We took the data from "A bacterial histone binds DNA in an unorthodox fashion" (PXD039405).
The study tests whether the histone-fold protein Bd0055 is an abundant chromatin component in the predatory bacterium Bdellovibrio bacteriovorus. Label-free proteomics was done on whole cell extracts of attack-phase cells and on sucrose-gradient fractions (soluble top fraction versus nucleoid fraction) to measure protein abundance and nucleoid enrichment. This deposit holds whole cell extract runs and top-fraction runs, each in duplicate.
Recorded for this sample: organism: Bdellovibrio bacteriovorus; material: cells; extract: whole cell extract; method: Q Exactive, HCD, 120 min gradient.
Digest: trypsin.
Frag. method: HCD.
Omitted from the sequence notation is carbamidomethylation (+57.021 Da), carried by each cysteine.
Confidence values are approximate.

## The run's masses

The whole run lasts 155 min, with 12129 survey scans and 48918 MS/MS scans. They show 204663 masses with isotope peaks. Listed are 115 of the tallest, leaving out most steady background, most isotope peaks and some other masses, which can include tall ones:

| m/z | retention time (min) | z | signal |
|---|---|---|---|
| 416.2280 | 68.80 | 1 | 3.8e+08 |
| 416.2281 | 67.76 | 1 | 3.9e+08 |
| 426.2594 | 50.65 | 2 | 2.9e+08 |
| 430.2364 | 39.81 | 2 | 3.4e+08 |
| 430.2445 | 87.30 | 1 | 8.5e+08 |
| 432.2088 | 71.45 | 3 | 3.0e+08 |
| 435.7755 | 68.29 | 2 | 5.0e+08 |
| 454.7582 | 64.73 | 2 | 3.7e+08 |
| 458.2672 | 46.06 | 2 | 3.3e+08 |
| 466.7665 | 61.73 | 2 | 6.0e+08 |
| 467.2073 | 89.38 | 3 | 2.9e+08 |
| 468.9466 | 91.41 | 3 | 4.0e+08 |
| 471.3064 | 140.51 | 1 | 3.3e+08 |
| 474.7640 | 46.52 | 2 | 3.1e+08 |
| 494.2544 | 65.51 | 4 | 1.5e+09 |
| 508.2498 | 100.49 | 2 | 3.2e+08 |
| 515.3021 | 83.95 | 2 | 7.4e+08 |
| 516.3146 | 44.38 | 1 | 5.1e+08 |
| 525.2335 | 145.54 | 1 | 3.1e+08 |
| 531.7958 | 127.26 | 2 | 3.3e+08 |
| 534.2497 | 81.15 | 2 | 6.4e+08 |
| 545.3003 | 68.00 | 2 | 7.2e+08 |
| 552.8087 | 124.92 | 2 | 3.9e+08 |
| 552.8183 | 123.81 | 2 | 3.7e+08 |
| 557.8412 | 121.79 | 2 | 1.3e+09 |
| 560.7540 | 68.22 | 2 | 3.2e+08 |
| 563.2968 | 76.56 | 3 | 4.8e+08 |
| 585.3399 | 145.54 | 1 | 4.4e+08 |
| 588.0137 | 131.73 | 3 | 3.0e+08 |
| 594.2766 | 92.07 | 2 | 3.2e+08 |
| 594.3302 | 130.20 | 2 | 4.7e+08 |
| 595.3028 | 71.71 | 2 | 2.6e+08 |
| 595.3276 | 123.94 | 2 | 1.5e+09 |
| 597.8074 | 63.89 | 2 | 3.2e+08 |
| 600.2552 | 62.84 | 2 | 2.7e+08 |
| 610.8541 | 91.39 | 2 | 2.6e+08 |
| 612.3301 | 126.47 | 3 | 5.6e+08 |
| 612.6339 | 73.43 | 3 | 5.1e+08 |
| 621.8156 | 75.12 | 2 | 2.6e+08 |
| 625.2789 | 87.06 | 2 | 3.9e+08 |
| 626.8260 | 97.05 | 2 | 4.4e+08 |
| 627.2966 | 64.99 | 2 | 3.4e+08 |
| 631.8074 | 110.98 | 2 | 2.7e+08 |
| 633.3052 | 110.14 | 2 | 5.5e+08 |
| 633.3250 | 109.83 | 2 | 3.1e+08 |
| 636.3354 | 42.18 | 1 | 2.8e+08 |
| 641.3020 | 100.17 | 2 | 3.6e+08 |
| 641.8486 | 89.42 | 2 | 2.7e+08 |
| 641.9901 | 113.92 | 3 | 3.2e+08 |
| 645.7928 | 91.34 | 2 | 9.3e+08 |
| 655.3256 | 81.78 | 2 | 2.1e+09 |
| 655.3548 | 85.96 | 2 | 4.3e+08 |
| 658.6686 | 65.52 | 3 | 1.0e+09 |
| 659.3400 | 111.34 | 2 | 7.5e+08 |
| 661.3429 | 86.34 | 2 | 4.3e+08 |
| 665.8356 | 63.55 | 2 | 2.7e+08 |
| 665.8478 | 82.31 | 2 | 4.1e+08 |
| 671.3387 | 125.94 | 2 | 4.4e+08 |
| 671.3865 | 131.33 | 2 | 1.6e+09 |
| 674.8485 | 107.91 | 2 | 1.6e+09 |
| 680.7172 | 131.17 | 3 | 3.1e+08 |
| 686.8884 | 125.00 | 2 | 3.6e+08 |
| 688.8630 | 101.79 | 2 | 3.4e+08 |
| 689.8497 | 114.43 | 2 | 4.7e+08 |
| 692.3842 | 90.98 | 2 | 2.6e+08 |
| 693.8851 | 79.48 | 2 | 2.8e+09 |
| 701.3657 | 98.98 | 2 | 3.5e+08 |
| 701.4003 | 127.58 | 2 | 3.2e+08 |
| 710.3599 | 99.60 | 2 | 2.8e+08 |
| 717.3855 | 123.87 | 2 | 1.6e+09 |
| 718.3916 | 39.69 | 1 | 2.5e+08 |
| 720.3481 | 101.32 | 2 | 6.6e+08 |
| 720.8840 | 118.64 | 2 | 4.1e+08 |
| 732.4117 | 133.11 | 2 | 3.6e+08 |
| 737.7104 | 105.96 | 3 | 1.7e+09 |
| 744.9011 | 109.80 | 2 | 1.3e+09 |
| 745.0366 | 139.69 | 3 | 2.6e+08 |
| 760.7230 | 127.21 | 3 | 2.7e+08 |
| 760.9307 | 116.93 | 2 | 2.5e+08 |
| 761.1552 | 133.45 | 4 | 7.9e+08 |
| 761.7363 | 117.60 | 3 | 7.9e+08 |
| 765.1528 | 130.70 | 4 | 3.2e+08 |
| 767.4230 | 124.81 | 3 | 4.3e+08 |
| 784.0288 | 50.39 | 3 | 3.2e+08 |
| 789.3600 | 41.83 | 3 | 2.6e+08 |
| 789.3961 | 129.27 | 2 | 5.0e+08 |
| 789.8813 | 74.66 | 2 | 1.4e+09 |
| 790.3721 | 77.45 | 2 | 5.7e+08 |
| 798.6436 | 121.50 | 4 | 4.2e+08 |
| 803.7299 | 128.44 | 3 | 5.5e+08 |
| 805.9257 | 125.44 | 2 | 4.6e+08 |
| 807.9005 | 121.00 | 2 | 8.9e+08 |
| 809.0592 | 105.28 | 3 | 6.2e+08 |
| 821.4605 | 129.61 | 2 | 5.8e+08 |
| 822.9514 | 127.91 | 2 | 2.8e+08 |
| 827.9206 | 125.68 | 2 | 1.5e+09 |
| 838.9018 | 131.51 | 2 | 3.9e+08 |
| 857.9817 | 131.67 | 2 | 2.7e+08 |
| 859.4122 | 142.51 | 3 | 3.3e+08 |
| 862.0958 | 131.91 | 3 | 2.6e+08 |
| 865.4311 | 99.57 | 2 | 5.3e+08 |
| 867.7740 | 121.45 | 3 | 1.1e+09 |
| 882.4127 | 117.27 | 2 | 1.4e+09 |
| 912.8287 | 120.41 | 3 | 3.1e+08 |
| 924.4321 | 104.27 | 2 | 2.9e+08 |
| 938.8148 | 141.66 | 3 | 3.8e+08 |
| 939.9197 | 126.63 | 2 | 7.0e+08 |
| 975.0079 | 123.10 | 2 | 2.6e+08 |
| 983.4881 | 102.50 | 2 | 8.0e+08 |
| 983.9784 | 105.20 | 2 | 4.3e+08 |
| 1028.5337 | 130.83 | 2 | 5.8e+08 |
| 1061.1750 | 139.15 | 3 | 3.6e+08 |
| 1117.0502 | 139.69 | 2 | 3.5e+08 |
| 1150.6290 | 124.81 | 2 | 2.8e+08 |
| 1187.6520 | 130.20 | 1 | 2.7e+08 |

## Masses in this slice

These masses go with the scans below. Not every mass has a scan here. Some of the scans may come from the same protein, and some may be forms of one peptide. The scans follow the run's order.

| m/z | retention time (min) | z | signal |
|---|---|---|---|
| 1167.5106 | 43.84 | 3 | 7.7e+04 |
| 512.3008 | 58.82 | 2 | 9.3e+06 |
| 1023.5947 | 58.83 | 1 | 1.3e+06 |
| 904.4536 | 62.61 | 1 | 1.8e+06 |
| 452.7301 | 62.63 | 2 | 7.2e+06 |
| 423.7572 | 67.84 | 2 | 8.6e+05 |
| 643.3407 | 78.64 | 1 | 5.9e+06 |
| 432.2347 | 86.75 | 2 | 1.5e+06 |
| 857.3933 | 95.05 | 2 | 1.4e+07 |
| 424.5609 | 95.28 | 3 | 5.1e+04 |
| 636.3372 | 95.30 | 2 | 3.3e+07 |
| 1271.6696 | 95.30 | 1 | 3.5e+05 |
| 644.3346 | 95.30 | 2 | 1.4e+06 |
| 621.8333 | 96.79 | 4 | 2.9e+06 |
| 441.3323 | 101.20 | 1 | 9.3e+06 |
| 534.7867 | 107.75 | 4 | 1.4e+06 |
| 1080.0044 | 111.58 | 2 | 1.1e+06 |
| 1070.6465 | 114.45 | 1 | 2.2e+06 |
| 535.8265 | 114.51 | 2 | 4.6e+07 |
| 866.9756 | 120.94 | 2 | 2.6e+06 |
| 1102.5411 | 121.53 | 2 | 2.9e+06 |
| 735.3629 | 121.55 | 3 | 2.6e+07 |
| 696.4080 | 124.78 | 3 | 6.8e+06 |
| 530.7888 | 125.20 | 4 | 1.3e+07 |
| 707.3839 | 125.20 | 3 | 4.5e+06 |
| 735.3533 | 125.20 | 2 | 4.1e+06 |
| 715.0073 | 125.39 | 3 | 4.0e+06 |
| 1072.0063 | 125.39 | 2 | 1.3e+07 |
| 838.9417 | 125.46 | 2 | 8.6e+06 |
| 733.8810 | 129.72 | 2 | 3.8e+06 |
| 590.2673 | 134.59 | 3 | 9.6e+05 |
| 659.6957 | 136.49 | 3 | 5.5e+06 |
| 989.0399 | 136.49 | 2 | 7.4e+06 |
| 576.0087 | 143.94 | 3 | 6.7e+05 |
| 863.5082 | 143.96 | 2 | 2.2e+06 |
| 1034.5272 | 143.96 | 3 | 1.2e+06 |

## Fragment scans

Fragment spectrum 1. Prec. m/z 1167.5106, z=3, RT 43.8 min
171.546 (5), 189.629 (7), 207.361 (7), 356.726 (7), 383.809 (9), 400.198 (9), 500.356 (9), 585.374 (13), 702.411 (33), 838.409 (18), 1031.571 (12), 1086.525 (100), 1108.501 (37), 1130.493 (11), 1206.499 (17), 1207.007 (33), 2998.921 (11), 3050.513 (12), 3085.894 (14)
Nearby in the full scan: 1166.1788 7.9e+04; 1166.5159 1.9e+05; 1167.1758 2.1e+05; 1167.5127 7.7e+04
Proposed peptide: none found

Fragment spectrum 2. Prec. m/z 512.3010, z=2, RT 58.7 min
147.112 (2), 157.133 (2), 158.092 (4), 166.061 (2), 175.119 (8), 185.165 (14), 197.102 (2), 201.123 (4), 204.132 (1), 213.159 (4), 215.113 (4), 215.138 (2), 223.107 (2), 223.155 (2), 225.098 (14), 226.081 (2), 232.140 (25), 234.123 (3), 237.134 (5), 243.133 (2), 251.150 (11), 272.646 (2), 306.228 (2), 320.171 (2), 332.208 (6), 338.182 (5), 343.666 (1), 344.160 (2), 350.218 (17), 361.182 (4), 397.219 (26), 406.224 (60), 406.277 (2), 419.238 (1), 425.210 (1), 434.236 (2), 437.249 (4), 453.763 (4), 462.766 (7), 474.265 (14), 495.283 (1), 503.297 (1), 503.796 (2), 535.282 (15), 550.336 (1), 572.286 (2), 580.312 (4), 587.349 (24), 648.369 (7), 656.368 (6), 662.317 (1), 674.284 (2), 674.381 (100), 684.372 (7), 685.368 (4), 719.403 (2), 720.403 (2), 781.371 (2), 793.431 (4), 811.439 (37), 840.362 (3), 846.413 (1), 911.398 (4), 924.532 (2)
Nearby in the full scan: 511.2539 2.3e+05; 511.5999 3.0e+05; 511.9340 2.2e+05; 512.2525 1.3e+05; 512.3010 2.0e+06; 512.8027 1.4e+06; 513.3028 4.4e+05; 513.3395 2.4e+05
Proposed peptide: VLHSILEGR, probability 0.99
Source protein: NADH-quinone oxidoreductase subunit F (nuoF, Q6MIR7)
Fragment ions:
158.092 y1-NH3
175.119 y1
185.165 a2
197.102 internal-HS-CO
201.123 internal-SI
213.159 b2
215.113 y2-NH3
215.138 internal-LE-CO
223.155 internal-LH-CO
225.098 internal-HS
232.140 y2
243.133 internal-LE
251.150 internal-LH
320.171 internal-LHS-H2O
338.182 internal-LHS
350.218 b3
361.182 y3
397.219 y7-H2O++
406.224 y7++
419.238 b4-H2O
437.249 b4
453.763 y8-H2O++
462.766 y8++
474.265 y4
503.297 p-H2O++
550.336 b5
587.349 y5
656.368 y6-H2O
674.381 y6
793.431 y7-H2O
811.439 y7
924.532 y8

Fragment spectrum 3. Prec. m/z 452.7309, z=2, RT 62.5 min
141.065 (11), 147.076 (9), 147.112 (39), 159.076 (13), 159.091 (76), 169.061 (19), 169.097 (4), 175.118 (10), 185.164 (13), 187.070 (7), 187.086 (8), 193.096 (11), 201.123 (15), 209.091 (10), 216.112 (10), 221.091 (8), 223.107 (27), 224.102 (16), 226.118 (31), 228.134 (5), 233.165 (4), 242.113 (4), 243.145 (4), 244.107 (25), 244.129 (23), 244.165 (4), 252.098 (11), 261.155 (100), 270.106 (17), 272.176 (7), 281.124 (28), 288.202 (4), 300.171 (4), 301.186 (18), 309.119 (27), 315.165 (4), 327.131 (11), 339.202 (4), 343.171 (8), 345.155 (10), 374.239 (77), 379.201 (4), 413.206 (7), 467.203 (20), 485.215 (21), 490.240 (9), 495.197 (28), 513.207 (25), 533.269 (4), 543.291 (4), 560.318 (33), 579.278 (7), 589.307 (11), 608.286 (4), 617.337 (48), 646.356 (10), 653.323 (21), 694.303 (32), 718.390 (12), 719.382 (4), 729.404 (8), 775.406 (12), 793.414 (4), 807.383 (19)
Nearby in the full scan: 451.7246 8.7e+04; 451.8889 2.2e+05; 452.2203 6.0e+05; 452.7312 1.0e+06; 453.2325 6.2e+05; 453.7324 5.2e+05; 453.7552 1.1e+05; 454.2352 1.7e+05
Proposed peptide: EGTGWLNK, probability 0.99
Source protein: NADH-quinone oxidoreductase subunit F (nuoF, Q6MIR7)
Fragment ions:
147.112 y1
159.076 a2
159.091 imm(W)
169.061 b2-H2O
187.070 b2
216.112 internal-GW-CO
228.134 internal-LN
243.145 y2-H2O
244.107 internal-GW
244.129 y2-NH3
261.155 y2
270.106 b3-H2O
272.176 internal-WL-CO
300.171 internal-WL
327.131 b4-H2O
345.155 internal-TGW
374.239 y3
379.201 y7-H2O++
513.207 b5-H2O
543.291 y4-NH3
560.318 y4
617.337 y5
718.390 y6
775.406 y7

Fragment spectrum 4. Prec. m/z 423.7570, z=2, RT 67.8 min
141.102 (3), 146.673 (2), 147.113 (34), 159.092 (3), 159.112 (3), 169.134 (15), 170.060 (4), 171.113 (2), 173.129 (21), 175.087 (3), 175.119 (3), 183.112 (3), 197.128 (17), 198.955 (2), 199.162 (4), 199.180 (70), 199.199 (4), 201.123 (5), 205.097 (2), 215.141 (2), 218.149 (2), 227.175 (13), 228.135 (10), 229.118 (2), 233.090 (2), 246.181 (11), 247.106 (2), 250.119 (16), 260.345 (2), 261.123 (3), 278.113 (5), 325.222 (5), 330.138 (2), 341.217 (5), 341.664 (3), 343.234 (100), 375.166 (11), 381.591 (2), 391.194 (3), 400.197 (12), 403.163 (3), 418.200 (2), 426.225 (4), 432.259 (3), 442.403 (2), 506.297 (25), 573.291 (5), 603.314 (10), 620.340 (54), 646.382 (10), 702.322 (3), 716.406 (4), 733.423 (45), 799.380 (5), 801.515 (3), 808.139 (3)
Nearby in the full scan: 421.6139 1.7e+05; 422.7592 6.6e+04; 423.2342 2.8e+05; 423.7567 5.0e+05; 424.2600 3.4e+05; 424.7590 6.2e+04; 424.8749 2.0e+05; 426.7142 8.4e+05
Proposed peptide: LLNYPVK, probability 0.99
Source protein: 3-phosphoshikimate 1-carboxyvinyltransferase (aroA, Q6MHP5)
Fragment ions:
147.113 y1
169.134 internal-PV-CO
197.128 internal-PV
199.180 a2
227.175 b2
228.135 internal-LN
246.181 y2
250.119 internal-NY-CO
261.123 internal-YP
278.113 internal-NY
325.222 y3-H2O
341.217 b3
343.234 y3
375.166 internal-NYP
506.297 y4
603.314 y5-NH3
620.340 y5
733.423 y6

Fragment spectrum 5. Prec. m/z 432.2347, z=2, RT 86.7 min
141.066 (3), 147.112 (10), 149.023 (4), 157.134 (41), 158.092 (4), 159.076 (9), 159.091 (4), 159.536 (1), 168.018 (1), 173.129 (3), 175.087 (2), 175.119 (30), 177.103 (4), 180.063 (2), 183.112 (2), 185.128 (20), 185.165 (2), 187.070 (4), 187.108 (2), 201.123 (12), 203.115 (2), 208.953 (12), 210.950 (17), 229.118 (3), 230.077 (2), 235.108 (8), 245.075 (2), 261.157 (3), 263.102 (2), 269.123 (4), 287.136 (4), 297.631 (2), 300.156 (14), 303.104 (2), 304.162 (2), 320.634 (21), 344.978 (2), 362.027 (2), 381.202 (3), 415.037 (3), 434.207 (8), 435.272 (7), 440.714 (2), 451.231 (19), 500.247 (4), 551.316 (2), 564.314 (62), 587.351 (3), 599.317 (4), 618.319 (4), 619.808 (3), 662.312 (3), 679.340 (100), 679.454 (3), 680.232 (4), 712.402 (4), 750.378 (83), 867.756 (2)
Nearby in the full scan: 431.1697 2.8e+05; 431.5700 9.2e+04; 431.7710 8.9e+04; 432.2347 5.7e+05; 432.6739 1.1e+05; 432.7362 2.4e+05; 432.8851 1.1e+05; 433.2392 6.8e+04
Proposed peptide: IADLFER, probability 0.99
Source protein: 3-phosphoshikimate 1-carboxyvinyltransferase (aroA, Q6MHP5)
Fragment ions:
157.134 a2
158.092 y1-NH3
159.076 internal-AD-CO
175.119 y1
185.128 b2
187.070 internal-AD
201.123 internal-DL-CO
229.118 internal-DL
261.157 internal-LF
287.136 y2-NH3
300.156 b3
304.162 y2
434.207 y3-NH3
451.231 y3
564.314 y4
662.312 y5-NH3
679.340 y5
750.378 y6

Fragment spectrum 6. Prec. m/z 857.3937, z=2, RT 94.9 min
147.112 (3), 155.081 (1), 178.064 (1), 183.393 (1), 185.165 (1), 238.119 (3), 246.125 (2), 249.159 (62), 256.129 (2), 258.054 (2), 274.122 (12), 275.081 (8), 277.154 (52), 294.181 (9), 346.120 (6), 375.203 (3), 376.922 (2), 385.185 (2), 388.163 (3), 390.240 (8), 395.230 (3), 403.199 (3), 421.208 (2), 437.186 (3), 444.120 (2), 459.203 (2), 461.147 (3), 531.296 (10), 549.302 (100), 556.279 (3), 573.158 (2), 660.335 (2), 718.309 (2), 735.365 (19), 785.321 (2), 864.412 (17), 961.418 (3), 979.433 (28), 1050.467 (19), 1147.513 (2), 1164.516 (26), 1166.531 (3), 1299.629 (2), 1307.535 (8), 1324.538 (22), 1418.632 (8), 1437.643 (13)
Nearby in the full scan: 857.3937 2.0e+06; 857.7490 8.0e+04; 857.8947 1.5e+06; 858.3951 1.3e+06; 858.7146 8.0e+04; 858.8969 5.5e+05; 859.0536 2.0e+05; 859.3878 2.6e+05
Proposed peptide: YLLCNADEGEPGTFK, probability 0.99
Source protein: NADH-quinone oxidoreductase subunit F (nuoF, Q6MIR7)
Fragment ions:
147.112 y1
155.081 internal-PG
238.119 internal-PGT-H2O
246.125 internal-LC-CO
249.159 a2
256.129 internal-PGT
274.122 internal-LC
275.081 internal-CN
277.154 b2
294.181 y2
346.120 internal-CNA
388.163 internal-LCN
390.240 b3
395.230 y3
403.199 internal-PGTF
459.203 internal-LCNA
461.147 internal-CNAD
531.296 y5-H2O
549.302 y5
660.335 y6-H2O
735.365 y7
864.412 y8
961.418 b8-H2O
979.433 b8
1050.467 y10
1164.516 y11
1307.535 y12-NH3
1324.538 y12
1437.643 y13

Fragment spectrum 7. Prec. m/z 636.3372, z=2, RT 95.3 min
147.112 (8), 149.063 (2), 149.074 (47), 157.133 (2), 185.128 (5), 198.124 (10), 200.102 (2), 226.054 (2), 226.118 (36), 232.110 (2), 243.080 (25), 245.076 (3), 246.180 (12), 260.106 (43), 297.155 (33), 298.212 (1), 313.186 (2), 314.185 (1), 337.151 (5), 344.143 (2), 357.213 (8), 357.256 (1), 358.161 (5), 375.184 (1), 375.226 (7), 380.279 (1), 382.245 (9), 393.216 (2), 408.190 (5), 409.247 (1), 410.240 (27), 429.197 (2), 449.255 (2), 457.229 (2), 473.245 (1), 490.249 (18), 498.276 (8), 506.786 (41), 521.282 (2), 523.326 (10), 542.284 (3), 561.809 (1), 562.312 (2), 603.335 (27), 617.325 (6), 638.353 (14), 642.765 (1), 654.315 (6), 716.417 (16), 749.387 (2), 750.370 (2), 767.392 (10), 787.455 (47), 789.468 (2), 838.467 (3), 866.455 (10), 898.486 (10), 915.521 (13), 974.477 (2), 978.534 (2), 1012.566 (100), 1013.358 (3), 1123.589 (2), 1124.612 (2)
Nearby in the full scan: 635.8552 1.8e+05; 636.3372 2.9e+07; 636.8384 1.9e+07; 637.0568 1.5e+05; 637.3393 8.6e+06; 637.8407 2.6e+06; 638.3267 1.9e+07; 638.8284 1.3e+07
Proposed peptide: MQPQAIIDEVK, probability 0.99
Source protein: NADH-quinone oxidoreductase subunit F (nuoF, Q6MIR7)
Fragment ions:
147.112 y1
157.133 internal-AI-CO
185.128 internal-AI
198.124 internal-QP-CO
200.102 internal-QA
226.118 internal-QP
232.110 a2
243.080 b2-NH3
245.076 internal-DE
246.180 y2
260.106 b2
297.155 internal-PQA
298.212 internal-AII
313.186 internal-QAI
344.143 internal-DEV
357.213 y3-H2O
358.161 internal-IDE
375.226 y3
410.240 internal-PQAI
449.255 y8-H2O++
457.229 internal-IDEV
490.249 y4
498.276 y9-NH3++
506.786 y9++
523.326 internal-PQAII
561.809 y10-H2O++
562.312 y10-H2O++ isotope
603.335 y5
638.353 internal-PQAIID
716.417 y6
787.455 y7
898.486 y8-NH3
915.521 y8
1012.566 y9
1123.589 y10-NH3

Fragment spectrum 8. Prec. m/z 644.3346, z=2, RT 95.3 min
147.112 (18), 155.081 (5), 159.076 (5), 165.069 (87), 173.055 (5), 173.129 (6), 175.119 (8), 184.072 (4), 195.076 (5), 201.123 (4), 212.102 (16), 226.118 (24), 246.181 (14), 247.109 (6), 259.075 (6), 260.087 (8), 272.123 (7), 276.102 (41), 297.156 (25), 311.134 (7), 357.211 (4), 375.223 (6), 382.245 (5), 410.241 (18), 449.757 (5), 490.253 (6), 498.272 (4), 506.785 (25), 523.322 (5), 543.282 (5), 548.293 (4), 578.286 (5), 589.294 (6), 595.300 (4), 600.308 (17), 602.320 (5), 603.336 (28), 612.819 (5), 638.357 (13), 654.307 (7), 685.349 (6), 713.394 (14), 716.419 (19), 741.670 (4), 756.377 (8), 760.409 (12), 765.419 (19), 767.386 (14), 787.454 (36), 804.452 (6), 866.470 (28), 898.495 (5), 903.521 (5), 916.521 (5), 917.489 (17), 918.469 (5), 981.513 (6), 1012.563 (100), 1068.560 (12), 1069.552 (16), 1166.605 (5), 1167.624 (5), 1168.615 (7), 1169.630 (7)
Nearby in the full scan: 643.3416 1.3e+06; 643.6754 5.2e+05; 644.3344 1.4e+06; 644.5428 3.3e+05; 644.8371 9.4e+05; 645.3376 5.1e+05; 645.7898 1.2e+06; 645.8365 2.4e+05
Compared with scan 7, this peptide measures about 15.99 Da heavier. Shared peaks include scan 7's y2, y3, y4, y5, y6, y7, y9 and y9++. Shifted by that mass: that scan's b2 to 276.102.
Proposed peptide: M[+15.9949]QPQAIIDEVK, probability 0.99
Source protein: NADH-quinone oxidoreductase subunit F (nuoF, Q6MIR7)
Fragment ions:
147.112 y1
212.102 b2-CH4SO
246.181 y2
259.075 b2-NH3
276.102 b2
297.156 internal-PQA
357.211 y3-H2O
375.223 y3
410.241 internal-PQAI
490.253 y4
498.272 y9-NH3++
506.785 y9++
523.322 internal-PQAII
603.336 y5
716.419 y6
787.454 y7
898.495 y8-NH3
1012.563 y9

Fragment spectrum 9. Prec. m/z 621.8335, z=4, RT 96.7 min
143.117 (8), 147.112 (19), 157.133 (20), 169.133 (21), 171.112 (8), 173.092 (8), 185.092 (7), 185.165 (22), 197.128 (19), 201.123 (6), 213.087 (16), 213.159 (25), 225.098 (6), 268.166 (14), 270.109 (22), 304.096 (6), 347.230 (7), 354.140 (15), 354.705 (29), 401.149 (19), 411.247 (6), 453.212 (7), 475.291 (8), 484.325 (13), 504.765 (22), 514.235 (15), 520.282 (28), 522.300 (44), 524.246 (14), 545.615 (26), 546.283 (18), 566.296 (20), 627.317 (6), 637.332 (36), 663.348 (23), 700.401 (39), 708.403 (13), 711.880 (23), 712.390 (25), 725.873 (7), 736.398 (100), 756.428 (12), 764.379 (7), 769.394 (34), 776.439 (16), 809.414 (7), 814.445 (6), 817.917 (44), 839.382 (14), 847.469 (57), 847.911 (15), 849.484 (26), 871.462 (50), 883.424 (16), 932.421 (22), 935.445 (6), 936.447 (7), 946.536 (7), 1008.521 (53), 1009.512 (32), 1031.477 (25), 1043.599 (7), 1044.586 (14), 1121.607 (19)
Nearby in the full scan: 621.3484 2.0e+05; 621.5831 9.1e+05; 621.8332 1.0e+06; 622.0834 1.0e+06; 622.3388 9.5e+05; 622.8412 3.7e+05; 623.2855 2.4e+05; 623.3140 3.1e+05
Proposed peptide: LGISHEVLPDGMIIHGNPQQSLK as its M+1 isotope, probability 0.99
Source protein: 3-phosphoshikimate 1-carboxyvinyltransferase (aroA, Q6MHP5)
Fragment ions:
143.117 a2
147.112 y1
171.112 b2
185.092 internal-PD-CO
185.165 internal-VL-CO
201.123 internal-IS
213.087 internal-PD
213.159 internal-VL
225.098 internal-SH
270.109 internal-PDG
304.096 internal-DGM
347.230 y3
354.140 internal-SHE
401.149 internal-PDGM
453.212 internal-SHEV
475.291 y4
504.765 y9++
514.235 internal-PDGMI
545.615 y15+++
627.317 internal-PDGMII
637.332 b6
700.401 y6
708.403 a7
711.880 y13++
736.398 b7
769.394 y14++
809.414 y15-NH3++
814.445 y7
817.917 y15++
849.484 b8
871.462 y8
946.536 b9
1008.521 y9
1121.607 y10

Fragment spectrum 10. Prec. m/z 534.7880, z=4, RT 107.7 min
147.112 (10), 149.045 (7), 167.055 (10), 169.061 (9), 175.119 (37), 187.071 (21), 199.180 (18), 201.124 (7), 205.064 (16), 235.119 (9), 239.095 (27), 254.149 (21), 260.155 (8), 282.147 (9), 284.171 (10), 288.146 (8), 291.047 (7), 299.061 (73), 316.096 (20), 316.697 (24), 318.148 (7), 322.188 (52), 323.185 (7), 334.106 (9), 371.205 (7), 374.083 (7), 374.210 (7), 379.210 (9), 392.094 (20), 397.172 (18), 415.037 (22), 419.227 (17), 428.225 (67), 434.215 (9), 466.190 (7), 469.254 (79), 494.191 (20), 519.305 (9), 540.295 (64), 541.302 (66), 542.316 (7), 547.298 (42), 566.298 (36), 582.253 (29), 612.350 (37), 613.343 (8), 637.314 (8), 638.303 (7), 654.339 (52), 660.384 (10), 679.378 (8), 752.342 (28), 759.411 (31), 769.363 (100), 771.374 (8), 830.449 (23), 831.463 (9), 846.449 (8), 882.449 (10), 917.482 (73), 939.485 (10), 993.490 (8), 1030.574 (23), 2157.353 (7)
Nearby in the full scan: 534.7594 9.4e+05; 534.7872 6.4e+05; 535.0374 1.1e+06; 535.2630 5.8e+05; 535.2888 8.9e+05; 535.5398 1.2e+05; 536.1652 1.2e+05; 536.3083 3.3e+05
Proposed peptide: APHQLIEGM[+15.9949]IISAFAIGSHK, probability 0.99
Source protein: NADH-quinone oxidoreductase subunit F (nuoF, Q6MIR7)
Fragment ions:
147.112 y1
284.171 y2
288.146 b3-H2O
316.096 internal-EGM[+15.9949]-H2O
318.148 internal-GM[+15.9949]I
322.188 b6-NH3++
334.106 internal-EGM[+15.9949]
371.205 y3
374.210 internal-M[+15.9949]II
379.210 internal-HQL
419.227 internal-ISAF
428.225 y4
434.215 b4
519.305 a5
541.302 y5
547.298 b5
612.350 y6
660.384 b6
759.411 y7
830.449 y8
846.449 b8
917.482 y9
993.490 b9
1030.574 y10
Likely also present: EGLDNAFFR, 2+, precursor 534.76. Ions: y1 175.119, b2 187.071, y3 469.254, y4 540.295, y5 654.339, y6 769.363, y7 882.449

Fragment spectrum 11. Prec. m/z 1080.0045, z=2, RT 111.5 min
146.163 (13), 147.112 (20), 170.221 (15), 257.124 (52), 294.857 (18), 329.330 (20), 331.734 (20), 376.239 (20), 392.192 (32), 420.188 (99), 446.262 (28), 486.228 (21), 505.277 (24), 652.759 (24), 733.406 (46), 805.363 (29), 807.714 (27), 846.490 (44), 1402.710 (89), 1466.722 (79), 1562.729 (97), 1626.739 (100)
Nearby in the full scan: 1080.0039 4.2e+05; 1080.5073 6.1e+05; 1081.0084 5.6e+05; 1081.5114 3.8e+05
Proposed peptide: GAGAYICGEETGM[+15.9949]ISSLEGLK, probability 0.90
Source protein: NADH-quinone oxidoreductase subunit F (nuoF, Q6MIR7)
Fragment ions:
147.112 y1
257.124 b4
392.192 a5
420.188 b5
446.262 y4
733.406 y7
805.363 y15-NH3++
846.490 y8
1402.710 y14-CH4SO
1466.722 y14
1562.729 y15-CH4SO
1626.739 y15

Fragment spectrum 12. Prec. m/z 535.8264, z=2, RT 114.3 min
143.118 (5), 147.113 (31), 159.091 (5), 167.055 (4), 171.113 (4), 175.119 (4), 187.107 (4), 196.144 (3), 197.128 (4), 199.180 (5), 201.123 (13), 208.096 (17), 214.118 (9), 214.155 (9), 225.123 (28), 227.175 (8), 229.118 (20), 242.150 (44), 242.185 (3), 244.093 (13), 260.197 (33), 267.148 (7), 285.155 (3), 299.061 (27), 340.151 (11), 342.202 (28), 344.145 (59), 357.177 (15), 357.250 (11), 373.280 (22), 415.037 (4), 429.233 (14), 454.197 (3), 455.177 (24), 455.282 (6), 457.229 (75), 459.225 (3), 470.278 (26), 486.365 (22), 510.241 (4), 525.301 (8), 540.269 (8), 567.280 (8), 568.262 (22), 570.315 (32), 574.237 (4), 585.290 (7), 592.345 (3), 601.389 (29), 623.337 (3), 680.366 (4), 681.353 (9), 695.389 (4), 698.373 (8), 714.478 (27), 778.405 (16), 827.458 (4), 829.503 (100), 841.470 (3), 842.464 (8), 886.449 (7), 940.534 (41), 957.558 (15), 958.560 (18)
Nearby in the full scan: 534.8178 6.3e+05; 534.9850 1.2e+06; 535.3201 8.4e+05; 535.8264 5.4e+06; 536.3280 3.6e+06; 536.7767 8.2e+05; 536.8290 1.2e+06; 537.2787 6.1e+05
Proposed peptide: LQDIDLLIK, probability 0.99
Source protein: NADH-quinone oxidoreductase subunit F (nuoF, Q6MIR7)
Fragment ions:
147.113 y1
199.180 internal-LL-CO
201.123 internal-DI-CO
214.155 a2
225.123 b2-NH3
227.175 internal-LL
229.118 internal-DI
242.150 b2
242.185 y2-H2O
244.093 internal-QD
260.197 y2
340.151 b3-NH3
342.202 internal-IDL
344.145 internal-DID
357.177 b3
373.280 y3
457.229 internal-DIDL
470.278 y8-H2O++
486.365 y4
567.280 b5-H2O
568.262 b5-NH3
585.290 b5
601.389 y5
680.366 b6-H2O
698.373 b6
714.478 y6
829.503 y7
940.534 y8-NH3
957.558 y8
958.560 y8 isotope

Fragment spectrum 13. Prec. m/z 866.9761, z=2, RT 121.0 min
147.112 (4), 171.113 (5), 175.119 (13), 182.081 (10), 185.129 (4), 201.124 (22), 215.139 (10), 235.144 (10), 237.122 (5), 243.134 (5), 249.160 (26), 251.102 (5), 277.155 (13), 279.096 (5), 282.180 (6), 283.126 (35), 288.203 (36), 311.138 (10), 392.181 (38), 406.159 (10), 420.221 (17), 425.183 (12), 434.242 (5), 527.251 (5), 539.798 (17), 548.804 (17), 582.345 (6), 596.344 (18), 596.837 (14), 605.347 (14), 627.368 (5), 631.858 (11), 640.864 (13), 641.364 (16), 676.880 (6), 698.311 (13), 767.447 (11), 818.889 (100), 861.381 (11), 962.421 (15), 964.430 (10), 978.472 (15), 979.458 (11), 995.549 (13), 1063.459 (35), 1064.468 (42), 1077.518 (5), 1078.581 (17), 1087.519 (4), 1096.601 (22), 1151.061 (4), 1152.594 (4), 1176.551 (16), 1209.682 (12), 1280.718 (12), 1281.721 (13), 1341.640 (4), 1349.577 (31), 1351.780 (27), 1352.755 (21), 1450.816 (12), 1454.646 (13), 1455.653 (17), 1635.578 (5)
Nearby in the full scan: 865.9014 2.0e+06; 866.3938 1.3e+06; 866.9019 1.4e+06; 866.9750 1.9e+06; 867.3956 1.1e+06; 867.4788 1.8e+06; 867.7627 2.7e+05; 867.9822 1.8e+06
Proposed peptide: KPTIVNNVETLAAVTY, probability 0.99
Source protein: NADH-quinone oxidoreductase subunit F (nuoF, Q6MIR7)
Fragment ions:
182.081 y1
283.126 y2
539.798 b10-H2O++
548.804 b10++
596.344 b11-H2O++
596.837 b11-NH3++
605.347 b11++
631.858 b12-H2O++
640.864 b12++
641.364 b12++ isotope
767.447 b7
995.549 b9
1078.581 b10-H2O
1096.601 b10
1209.682 b11
1280.718 b12
1281.721 b12 isotope
1351.780 b13
1450.816 b14

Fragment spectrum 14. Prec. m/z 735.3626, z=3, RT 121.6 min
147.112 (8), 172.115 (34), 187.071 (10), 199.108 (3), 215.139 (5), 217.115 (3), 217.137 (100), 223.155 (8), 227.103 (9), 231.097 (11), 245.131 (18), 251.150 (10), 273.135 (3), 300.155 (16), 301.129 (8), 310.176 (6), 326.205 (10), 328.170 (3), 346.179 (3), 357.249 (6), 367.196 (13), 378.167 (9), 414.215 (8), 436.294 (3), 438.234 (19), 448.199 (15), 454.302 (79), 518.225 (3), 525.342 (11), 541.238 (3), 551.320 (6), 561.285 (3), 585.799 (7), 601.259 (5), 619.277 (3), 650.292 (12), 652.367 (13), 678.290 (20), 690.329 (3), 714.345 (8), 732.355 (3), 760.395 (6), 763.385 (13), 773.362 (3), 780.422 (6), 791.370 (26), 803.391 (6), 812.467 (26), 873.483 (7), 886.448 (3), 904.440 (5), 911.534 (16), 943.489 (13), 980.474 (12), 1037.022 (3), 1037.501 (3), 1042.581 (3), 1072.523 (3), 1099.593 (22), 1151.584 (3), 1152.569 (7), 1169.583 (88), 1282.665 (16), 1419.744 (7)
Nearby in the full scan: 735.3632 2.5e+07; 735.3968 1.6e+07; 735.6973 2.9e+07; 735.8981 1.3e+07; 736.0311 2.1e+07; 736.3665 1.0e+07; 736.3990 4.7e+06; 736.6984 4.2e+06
Proposed peptide: MLTEFYHLPEYQTLAGYK, probability 0.99
Source protein: NADH-quinone oxidoreductase subunit F (nuoF, Q6MIR7)
Fragment ions:
147.112 y1
199.108 internal-PE-CO
215.139 internal-LT
217.137 a2
223.155 internal-HL-CO
227.103 internal-PE
231.097 internal-TE
245.131 b2
251.150 internal-HL
273.135 internal-YH-CO
301.129 internal-YH
310.176 y2
328.170 b3-H2O
346.179 b3
367.196 y3
378.167 internal-TEF
414.215 internal-YHL
438.234 y4
448.199 internal-FYH
518.225 internal-PEYQ
551.320 y5
561.285 internal-FYHL
652.367 y6
732.355 internal-PEYQTL
780.422 y7
943.489 y8
980.474 y16++
1037.022 y17++
1072.523 y9
1151.584 y10-H2O
1152.569 y10-NH3
1169.583 y10
1282.665 y11
1419.744 y12

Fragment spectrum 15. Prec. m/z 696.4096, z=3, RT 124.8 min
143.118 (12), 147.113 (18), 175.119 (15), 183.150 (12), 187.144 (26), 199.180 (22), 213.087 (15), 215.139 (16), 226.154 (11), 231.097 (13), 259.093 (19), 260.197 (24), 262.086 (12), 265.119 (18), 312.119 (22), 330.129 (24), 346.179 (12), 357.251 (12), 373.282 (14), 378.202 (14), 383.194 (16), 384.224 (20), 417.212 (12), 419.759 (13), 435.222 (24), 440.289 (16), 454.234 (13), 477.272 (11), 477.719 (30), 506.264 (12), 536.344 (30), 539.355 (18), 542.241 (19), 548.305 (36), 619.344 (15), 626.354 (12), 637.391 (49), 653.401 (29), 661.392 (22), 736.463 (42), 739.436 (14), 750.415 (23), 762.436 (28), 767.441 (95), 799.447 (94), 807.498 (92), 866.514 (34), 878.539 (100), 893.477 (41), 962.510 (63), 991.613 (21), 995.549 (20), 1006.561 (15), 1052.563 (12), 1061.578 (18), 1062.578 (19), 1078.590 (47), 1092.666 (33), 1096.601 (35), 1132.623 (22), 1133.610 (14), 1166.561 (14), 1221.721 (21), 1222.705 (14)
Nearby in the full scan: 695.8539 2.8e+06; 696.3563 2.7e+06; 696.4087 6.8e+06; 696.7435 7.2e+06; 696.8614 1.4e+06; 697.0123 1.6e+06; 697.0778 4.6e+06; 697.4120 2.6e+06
Relative to scan 13, this peptide measures about 354.27 Da heavier. Recurring here: that scan's b7, b9 and b10. Shifted by that mass: that scan's y1 to 536.344 (y4 here), y2 to 637.391 (y5 here).
Proposed peptide: KPTIVNNVETLAAVTYIIK, probability 0.99
Source protein: NADH-quinone oxidoreductase subunit F (nuoF, Q6MIR7)
Fragment ions:
147.113 y1
187.144 y3++
213.087 internal-ET-H2O
215.139 internal-TI
226.154 b2
231.097 internal-ET
260.197 y2
265.119 internal-TY
373.282 y3
378.202 internal-TYI
384.224 b7++
435.222 internal-AVTY
440.289 b4
477.272 internal-VTYI
536.344 y4
539.355 b5
637.391 y5
653.401 b6
736.463 y6
750.415 b7-NH3
767.441 b7
807.498 y7
866.514 b8
878.539 y8
991.613 y9
995.549 b9
1078.590 b10-H2O
1092.666 y10
1096.601 b10
1221.721 y11
Likely also present: EEAVYPVEWLR, 2+, precursor 695.85. Ions: y1 175.119, b2 259.093, b3 330.129, y6 799.447, y7 962.510, y8 1061.578, y9 1132.623

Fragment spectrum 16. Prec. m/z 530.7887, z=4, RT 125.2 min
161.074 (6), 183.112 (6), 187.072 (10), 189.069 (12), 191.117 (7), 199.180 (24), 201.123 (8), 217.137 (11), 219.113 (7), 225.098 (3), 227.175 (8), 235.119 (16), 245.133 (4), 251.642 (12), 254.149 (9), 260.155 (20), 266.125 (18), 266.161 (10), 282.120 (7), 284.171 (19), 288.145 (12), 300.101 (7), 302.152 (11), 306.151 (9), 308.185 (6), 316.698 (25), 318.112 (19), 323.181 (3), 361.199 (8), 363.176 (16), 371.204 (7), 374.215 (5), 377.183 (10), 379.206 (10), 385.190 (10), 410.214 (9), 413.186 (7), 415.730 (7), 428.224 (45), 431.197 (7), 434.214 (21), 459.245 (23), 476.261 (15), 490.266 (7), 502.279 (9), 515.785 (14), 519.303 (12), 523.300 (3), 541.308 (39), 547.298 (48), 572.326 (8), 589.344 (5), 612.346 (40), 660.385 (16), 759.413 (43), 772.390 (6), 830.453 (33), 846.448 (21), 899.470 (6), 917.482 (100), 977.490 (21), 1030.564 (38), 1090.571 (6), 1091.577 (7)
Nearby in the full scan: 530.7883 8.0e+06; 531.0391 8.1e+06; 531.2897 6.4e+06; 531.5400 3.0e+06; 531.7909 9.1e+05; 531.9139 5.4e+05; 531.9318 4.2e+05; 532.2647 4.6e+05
Compared with scan 10, this peptide measures about 16.00 Da lighter. Shared peaks include that scan's y3, y4, y5, y6, y7, y8, y9 and y10. Shifted by that mass: scan 10's b9 to 977.490.
Proposed peptide: APHQLIEGMIISAFAIGSHK, probability 0.99
Source protein: NADH-quinone oxidoreductase subunit F (nuoF, Q6MIR7)
Fragment ions:
161.074 internal-GM-CO
183.112 internal-IS-H2O
187.072 internal-EG
189.069 internal-GM
191.117 internal-AF-CO
199.180 internal-LI-CO
201.123 internal-IS
217.137 internal-MI-CO
219.113 internal-AF
225.098 internal-SH
227.175 internal-LI
235.119 internal-PH
245.133 internal-MI
266.125 internal-HQ
266.161 y2-H2O
282.120 internal-GSH
284.171 y2
288.145 b3-H2O
300.101 internal-EGM-H2O
302.152 internal-GMI
318.112 internal-EGM
363.176 internal-PHQ
371.204 y3
377.183 internal-SAFA
379.206 internal-HQL
410.214 y4-H2O
415.730 y8++
428.224 y4
431.197 internal-IEGM
434.214 b4
459.245 y9++
476.261 internal-PHQL
515.785 y10++
519.303 a5
523.300 y5-H2O
541.308 y5
547.298 b5
572.326 y11++
589.344 internal-PHQLI
612.346 y6
660.385 b6
759.413 y7
830.453 y8
846.448 b8
899.470 y9-H2O
917.482 y9
977.490 b9
1030.564 y10
1090.571 b10
1091.577 b10 isotope

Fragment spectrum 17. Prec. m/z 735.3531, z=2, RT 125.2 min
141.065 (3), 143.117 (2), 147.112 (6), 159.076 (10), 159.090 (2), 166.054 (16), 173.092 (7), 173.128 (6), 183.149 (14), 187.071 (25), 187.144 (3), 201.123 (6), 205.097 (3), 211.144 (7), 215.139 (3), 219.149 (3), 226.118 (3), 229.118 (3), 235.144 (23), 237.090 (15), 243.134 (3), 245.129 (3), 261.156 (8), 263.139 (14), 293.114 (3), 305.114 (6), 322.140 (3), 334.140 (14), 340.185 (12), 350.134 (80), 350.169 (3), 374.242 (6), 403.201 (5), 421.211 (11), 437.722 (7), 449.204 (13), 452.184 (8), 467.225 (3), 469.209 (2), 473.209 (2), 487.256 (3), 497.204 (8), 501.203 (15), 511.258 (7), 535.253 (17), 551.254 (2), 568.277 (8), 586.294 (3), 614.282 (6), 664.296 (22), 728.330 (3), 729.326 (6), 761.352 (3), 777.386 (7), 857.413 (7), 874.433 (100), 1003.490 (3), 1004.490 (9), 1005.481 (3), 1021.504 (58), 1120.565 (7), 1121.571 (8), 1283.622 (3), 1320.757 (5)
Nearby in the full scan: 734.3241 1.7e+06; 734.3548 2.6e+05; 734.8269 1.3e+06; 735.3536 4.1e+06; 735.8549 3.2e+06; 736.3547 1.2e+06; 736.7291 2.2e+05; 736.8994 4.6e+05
Proposed peptide: GEYVFPIECLN[+0.9840]K, probability 0.60
Source protein: NADH-quinone oxidoreductase subunit F (nuoF, Q6MIR7), if the peptide is right
Fragment ions:
147.112 y1
159.076 a2
183.149 internal-PI-CO
187.071 b2
201.123 internal-LN[+0.9840]-CO
211.144 internal-PI
215.139 internal-IE-CO
229.118 internal-LN[+0.9840]
235.144 internal-YV-CO
243.134 internal-IE
245.129 internal-FP
263.139 internal-YV
293.114 internal-EY
322.140 a3
340.185 internal-PIE
350.134 b3
421.211 a4
437.722 y7++
449.204 b4
487.256 internal-FPIE
511.258 y8++
535.253 y4
664.296 y5
728.330 internal-PIECLN[+0.9840]
777.386 y6
857.413 y7-NH3
874.433 y7
1003.490 y8-H2O
1021.504 y8
1120.565 y9
1121.571 y9 isotope
1283.622 y10

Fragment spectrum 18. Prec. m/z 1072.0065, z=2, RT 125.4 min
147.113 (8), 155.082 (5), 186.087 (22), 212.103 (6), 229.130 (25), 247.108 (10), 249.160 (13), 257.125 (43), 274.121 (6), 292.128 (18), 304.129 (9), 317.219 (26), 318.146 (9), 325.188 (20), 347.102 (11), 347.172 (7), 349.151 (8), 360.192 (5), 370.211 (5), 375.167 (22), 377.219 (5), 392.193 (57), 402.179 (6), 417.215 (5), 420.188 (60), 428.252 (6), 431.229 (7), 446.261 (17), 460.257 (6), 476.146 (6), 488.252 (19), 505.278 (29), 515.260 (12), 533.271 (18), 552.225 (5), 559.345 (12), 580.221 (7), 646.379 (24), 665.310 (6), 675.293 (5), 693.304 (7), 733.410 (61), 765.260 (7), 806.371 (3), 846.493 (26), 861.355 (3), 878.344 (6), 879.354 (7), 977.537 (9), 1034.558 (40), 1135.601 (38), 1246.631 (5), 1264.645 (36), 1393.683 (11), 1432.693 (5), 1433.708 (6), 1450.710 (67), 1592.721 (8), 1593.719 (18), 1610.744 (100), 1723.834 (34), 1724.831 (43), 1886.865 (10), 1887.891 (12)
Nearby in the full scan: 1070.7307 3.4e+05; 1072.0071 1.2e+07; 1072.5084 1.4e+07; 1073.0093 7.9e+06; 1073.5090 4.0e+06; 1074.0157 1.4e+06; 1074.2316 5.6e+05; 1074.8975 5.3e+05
Relative to scan 11, the neutral mass is about 16.00 Da lighter. The peaks in common include scan 11's b4, b5, y1, y4, y7 and y8. Moved by the same mass: that scan's y14 to 1450.710, y15 to 1610.744.
Proposed peptide: GAGAYICGEETGMISSLEGLK, probability 0.99
Source protein: NADH-quinone oxidoreductase subunit F (nuoF, Q6MIR7)
Fragment ions:
147.113 y1
186.087 b3
229.130 a4
257.125 b4
274.121 internal-IC
292.128 internal-GAY
317.219 y3
347.102 internal-CGE
392.193 a5
402.179 b5-H2O
420.188 b5
428.252 y4-H2O
446.261 y4
476.146 internal-CGEE
505.278 a6
515.260 b6-H2O
533.271 b6
559.345 y5
646.379 y6
665.310 a7
675.293 b7-H2O
693.304 b7
733.410 y7
846.493 y8
861.355 b9-H2O
977.537 y9
1034.558 y10
1135.601 y11
1246.631 y12-H2O
1264.645 y12
1393.683 y13
1432.693 y14-H2O
1433.708 y14-H2O isotope
1450.710 y14
1592.721 y15-H2O
1593.719 y15-NH3
1610.744 y15
1723.834 y16
1724.831 y16 isotope

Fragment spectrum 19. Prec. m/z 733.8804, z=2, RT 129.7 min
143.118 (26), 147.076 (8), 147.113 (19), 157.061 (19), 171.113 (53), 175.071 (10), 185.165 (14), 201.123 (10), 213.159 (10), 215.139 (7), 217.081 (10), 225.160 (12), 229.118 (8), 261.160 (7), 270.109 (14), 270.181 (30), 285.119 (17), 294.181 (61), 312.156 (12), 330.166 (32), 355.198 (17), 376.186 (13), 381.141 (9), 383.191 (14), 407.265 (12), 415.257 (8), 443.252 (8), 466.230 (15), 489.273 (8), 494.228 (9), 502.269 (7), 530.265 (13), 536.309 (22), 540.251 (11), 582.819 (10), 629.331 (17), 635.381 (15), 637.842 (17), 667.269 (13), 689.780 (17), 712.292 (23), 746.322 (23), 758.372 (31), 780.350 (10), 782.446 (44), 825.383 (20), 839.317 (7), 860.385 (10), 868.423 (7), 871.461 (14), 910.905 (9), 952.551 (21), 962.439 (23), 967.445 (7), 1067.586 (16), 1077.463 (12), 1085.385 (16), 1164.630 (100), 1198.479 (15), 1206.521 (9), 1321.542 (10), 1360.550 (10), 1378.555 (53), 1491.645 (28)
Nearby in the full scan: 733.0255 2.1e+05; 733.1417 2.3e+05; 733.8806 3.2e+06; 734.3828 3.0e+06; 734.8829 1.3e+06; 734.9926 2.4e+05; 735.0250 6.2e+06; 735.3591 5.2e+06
Proposed peptide: SSQPDGIFVEIFK, probability 0.99
Source protein: 3-phosphoshikimate 1-carboxyvinyltransferase (aroA, Q6MHP5)
Fragment ions:
147.076 a2
147.113 y1
157.061 b2-H2O
175.071 b2
270.109 internal-PDG
285.119 b3-H2O
294.181 y2
376.186 internal-FVE
383.191 internal-PDGI
407.265 y3
489.273 internal-IFVE
530.265 internal-PDGIF
536.309 y4
582.819 y10++
629.331 internal-PDGIFV
635.381 y5
637.842 y11-H2O++
782.446 y6
952.551 y8
1067.586 y9
1164.630 y10

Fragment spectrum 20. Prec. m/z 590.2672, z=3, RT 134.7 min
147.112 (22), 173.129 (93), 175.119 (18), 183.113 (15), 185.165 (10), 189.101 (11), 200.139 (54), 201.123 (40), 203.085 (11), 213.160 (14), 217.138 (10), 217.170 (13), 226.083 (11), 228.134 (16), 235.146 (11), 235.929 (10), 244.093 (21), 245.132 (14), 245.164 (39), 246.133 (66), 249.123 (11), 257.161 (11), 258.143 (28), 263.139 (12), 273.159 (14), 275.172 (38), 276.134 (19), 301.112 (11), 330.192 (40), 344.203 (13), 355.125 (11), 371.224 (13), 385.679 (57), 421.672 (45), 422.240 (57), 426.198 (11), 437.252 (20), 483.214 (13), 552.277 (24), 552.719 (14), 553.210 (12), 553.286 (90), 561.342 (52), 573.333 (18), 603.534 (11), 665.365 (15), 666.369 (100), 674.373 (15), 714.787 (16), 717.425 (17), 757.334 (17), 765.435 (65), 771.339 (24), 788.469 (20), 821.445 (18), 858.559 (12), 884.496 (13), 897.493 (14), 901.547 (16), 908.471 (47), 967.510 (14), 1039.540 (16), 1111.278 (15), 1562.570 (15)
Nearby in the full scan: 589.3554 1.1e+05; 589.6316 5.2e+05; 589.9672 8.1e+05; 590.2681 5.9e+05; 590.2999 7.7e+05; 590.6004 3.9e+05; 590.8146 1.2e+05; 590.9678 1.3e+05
Proposed peptide: NILGSGFDFDLDVYR with a calcium ion in place of two protons (+37.947 Da); the site is not settled, probability 0.40
Source protein: NADH-quinone oxidoreductase subunit F (nuoF, Q6MIR7), if the peptide is right
Fragment ions:
175.119 y1
200.139 a2
228.134 b2
437.252 y3
483.214 y7++
552.277 y4
665.365 y5
714.787 y12++
771.339 y13++

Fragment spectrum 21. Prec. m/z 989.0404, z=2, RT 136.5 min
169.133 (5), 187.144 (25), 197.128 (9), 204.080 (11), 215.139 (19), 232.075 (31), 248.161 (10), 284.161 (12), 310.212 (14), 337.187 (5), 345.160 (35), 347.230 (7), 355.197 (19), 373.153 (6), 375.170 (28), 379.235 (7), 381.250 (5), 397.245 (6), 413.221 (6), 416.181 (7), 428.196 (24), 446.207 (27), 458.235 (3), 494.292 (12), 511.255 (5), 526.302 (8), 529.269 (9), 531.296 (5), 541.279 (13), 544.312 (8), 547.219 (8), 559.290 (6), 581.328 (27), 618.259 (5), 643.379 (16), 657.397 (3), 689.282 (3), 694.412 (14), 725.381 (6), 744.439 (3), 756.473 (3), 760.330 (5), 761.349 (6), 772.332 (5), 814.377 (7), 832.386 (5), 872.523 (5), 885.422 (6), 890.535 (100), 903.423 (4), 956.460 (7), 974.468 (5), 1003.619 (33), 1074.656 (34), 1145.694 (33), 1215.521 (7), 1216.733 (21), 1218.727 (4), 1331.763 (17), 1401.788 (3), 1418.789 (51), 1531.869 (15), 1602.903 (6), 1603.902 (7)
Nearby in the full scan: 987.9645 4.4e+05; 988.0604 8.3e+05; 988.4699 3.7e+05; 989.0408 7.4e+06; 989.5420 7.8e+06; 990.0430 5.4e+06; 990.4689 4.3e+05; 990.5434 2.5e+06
Proposed peptide: TICALSDAAALPVLSFVTK, probability 0.99
Source protein: NADH-quinone oxidoreductase subunit F (nuoF, Q6MIR7)
Fragment ions:
187.144 a2
197.128 b2-H2O
204.080 internal-CA-CO
215.139 b2
232.075 internal-CA
248.161 y2
310.212 internal-LPV
345.160 internal-ICA
347.230 y3
375.170 b3
381.250 internal-ALPV
397.245 internal-PVLS
428.196 b4-H2O
446.207 b4
494.292 y4
531.296 a5
541.279 b5-H2O
544.312 internal-PVLSF
559.290 b5
581.328 y5
643.379 internal-PVLSFV
694.412 y6
761.349 b7
814.377 b8-H2O
832.386 b8
872.523 y8-H2O
885.422 b9-H2O
890.535 y8
903.423 b9
974.468 b10
1003.619 y9
1074.656 y10
1145.694 y11
1216.733 y12
1331.763 y13
1418.789 y14
1531.869 y15
1602.903 y16
1603.902 y16 isotope

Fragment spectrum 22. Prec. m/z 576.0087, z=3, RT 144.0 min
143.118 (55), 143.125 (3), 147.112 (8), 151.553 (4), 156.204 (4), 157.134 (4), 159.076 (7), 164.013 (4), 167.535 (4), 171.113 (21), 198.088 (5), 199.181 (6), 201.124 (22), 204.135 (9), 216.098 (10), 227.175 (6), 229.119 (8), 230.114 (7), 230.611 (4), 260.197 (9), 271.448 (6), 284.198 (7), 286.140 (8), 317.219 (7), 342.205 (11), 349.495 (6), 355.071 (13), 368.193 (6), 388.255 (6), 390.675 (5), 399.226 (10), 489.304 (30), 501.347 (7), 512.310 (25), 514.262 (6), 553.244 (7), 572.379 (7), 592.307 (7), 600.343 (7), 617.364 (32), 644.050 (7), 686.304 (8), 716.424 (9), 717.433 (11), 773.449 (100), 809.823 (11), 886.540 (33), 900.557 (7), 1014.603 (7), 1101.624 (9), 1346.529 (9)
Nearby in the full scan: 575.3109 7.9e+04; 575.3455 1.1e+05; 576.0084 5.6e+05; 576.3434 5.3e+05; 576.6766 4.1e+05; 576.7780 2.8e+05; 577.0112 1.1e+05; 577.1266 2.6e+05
Proposed peptide: GLLDLLSQLGVQTQIK, probability 0.99
Source protein: 3-phosphoshikimate 1-carboxyvinyltransferase (aroA, Q6MHP5)
Fragment ions:
143.118 a2
147.112 y1
171.113 b2
198.088 internal-SQ-H2O
199.181 internal-LL-CO
201.124 internal-LS
216.098 internal-SQ
227.175 internal-LL
229.119 internal-LD
230.114 internal-QT
260.197 y2
284.198 b3
342.205 internal-LLD
388.255 y3
399.226 b4
489.304 y4
512.310 b5
600.343 y5-NH3
617.364 y5
716.424 y6
773.449 y7
886.540 y8
1014.603 y9
1101.624 y10

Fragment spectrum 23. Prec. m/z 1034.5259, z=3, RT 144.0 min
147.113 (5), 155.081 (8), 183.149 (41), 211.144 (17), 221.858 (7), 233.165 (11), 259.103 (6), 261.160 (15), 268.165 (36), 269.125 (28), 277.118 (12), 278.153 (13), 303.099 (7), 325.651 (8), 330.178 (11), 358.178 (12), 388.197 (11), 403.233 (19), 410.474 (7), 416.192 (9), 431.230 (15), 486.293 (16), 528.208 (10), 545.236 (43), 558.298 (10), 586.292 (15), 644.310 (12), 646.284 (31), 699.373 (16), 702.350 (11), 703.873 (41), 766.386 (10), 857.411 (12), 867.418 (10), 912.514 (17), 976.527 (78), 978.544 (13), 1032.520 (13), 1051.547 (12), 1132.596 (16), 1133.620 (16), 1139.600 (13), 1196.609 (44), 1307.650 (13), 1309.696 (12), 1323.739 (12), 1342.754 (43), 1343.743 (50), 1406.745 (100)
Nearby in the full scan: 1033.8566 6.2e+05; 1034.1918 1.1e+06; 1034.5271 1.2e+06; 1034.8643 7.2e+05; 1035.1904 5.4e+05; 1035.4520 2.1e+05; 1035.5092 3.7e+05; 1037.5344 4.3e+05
Proposed peptide: LFSLSGNVMTPGNFEVPLGYPLM[+15.9949]DLIMK as its M+2 isotope, probability 0.85
Source protein: NADH-quinone oxidoreductase subunit F (nuoF, Q6MIR7)
Fragment ions:
147.113 y1
233.165 a2
259.103 internal-SGN
261.160 b2
268.165 internal-PLG
269.125 internal-PGN
278.153 y2
330.178 b3-H2O
358.178 internal-PLM[+15.9949]
416.192 internal-PGNF
431.230 y7-H2O++
545.236 internal-PGNFE
586.292 internal-PLM[+15.9949]DL
644.310 internal-PGNFEV
699.373 internal-PLM[+15.9949]DLI
702.350 b7-NH3
703.873 y12++
766.386 y6
976.527 y8
1032.520 b10-H2O
1139.600 y9
1196.609 y10
1309.696 y11
1342.754 y12-CH4SO
1406.745 y12

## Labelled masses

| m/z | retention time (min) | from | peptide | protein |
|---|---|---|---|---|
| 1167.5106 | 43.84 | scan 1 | unlabelled | - |
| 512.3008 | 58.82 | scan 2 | VLHSILEGR | nuoF |
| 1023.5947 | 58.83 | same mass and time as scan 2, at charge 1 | VLHSILEGR | nuoF |
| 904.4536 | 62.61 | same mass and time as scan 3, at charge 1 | EGTGWLNK | nuoF |
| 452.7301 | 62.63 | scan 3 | EGTGWLNK | nuoF |
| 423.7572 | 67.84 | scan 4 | LLNYPVK | aroA |
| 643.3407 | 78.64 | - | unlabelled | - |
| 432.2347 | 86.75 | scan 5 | IADLFER | aroA |
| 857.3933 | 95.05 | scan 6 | YLLCNADEGEPGTFK | nuoF |
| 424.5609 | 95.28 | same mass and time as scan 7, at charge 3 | MQPQAIIDEVK | nuoF |
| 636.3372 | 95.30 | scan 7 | MQPQAIIDEVK | nuoF |
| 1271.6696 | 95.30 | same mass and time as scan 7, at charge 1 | MQPQAIIDEVK | nuoF |
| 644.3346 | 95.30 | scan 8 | M[+15.9949]QPQAIIDEVK | nuoF |
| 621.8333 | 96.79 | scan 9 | LGISHEVLPDGMIIHGNPQQSLK as its M+1 isotope | aroA |
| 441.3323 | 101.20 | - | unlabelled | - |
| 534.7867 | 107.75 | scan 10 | APHQLIEGM[+15.9949]IISAFAIGSHK | nuoF |
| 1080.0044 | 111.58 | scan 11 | GAGAYICGEETGM[+15.9949]ISSLEGLK | nuoF |
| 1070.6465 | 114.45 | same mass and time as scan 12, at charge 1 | LQDIDLLIK | nuoF |
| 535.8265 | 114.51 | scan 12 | LQDIDLLIK | nuoF |
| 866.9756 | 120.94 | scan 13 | KPTIVNNVETLAAVTY | nuoF |
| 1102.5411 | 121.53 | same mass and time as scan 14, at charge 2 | MLTEFYHLPEYQTLAGYK | nuoF |
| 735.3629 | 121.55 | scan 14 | MLTEFYHLPEYQTLAGYK | nuoF |
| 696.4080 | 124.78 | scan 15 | KPTIVNNVETLAAVTYIIK | nuoF |
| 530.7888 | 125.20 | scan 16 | APHQLIEGMIISAFAIGSHK | nuoF |
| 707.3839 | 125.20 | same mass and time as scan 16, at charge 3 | APHQLIEGMIISAFAIGSHK | nuoF |
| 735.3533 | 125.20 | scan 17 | GEYVFPIECLN[+0.9840]K (uncertain) | nuoF, if the peptide is right |
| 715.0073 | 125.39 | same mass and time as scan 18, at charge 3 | GAGAYICGEETGMISSLEGLK | nuoF |
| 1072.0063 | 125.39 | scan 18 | GAGAYICGEETGMISSLEGLK | nuoF |
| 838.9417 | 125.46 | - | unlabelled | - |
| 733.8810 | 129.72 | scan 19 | SSQPDGIFVEIFK | aroA |
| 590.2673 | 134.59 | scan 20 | NILGSGFDFDLDVYR and a calcium ion in place of two protons (+37.947 Da), position not fixed by the fragments (only a guess) | nuoF, if the peptide is right |
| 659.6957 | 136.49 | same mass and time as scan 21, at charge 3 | TICALSDAAALPVLSFVTK | nuoF |
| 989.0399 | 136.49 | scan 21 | TICALSDAAALPVLSFVTK | nuoF |
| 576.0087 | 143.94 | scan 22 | GLLDLLSQLGVQTQIK | aroA |
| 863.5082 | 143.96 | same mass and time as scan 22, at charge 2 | GLLDLLSQLGVQTQIK | aroA |
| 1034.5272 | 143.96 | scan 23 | LFSLSGNVMTPGNFEVPLGYPLM[+15.9949]DLIMK as its M+2 isotope | nuoF |

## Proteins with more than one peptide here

- Scans 2, 3, 6, 7, 8, 10, 11, 12, 13, 14, 15, 16, 18, 21 and 23: 12 peptides of NADH-quinone oxidoreductase subunit F (nuoF, Q6MIR7). These scans cover residues 6-23, 37-47, 76-90, 98-117, 164-184, 202-220, 239-266, 350-366, 369-377 and 386-404 of its 430 residues. Scans 17 and 20 may belong here too.
- Scans 4, 5, 9, 19 and 22: 5 peptides of 3-phosphoshikimate 1-carboxyvinyltransferase (aroA, Q6MHP5). These scans cover residues 98-113, 228-247 and 315-344 of its 394 residues.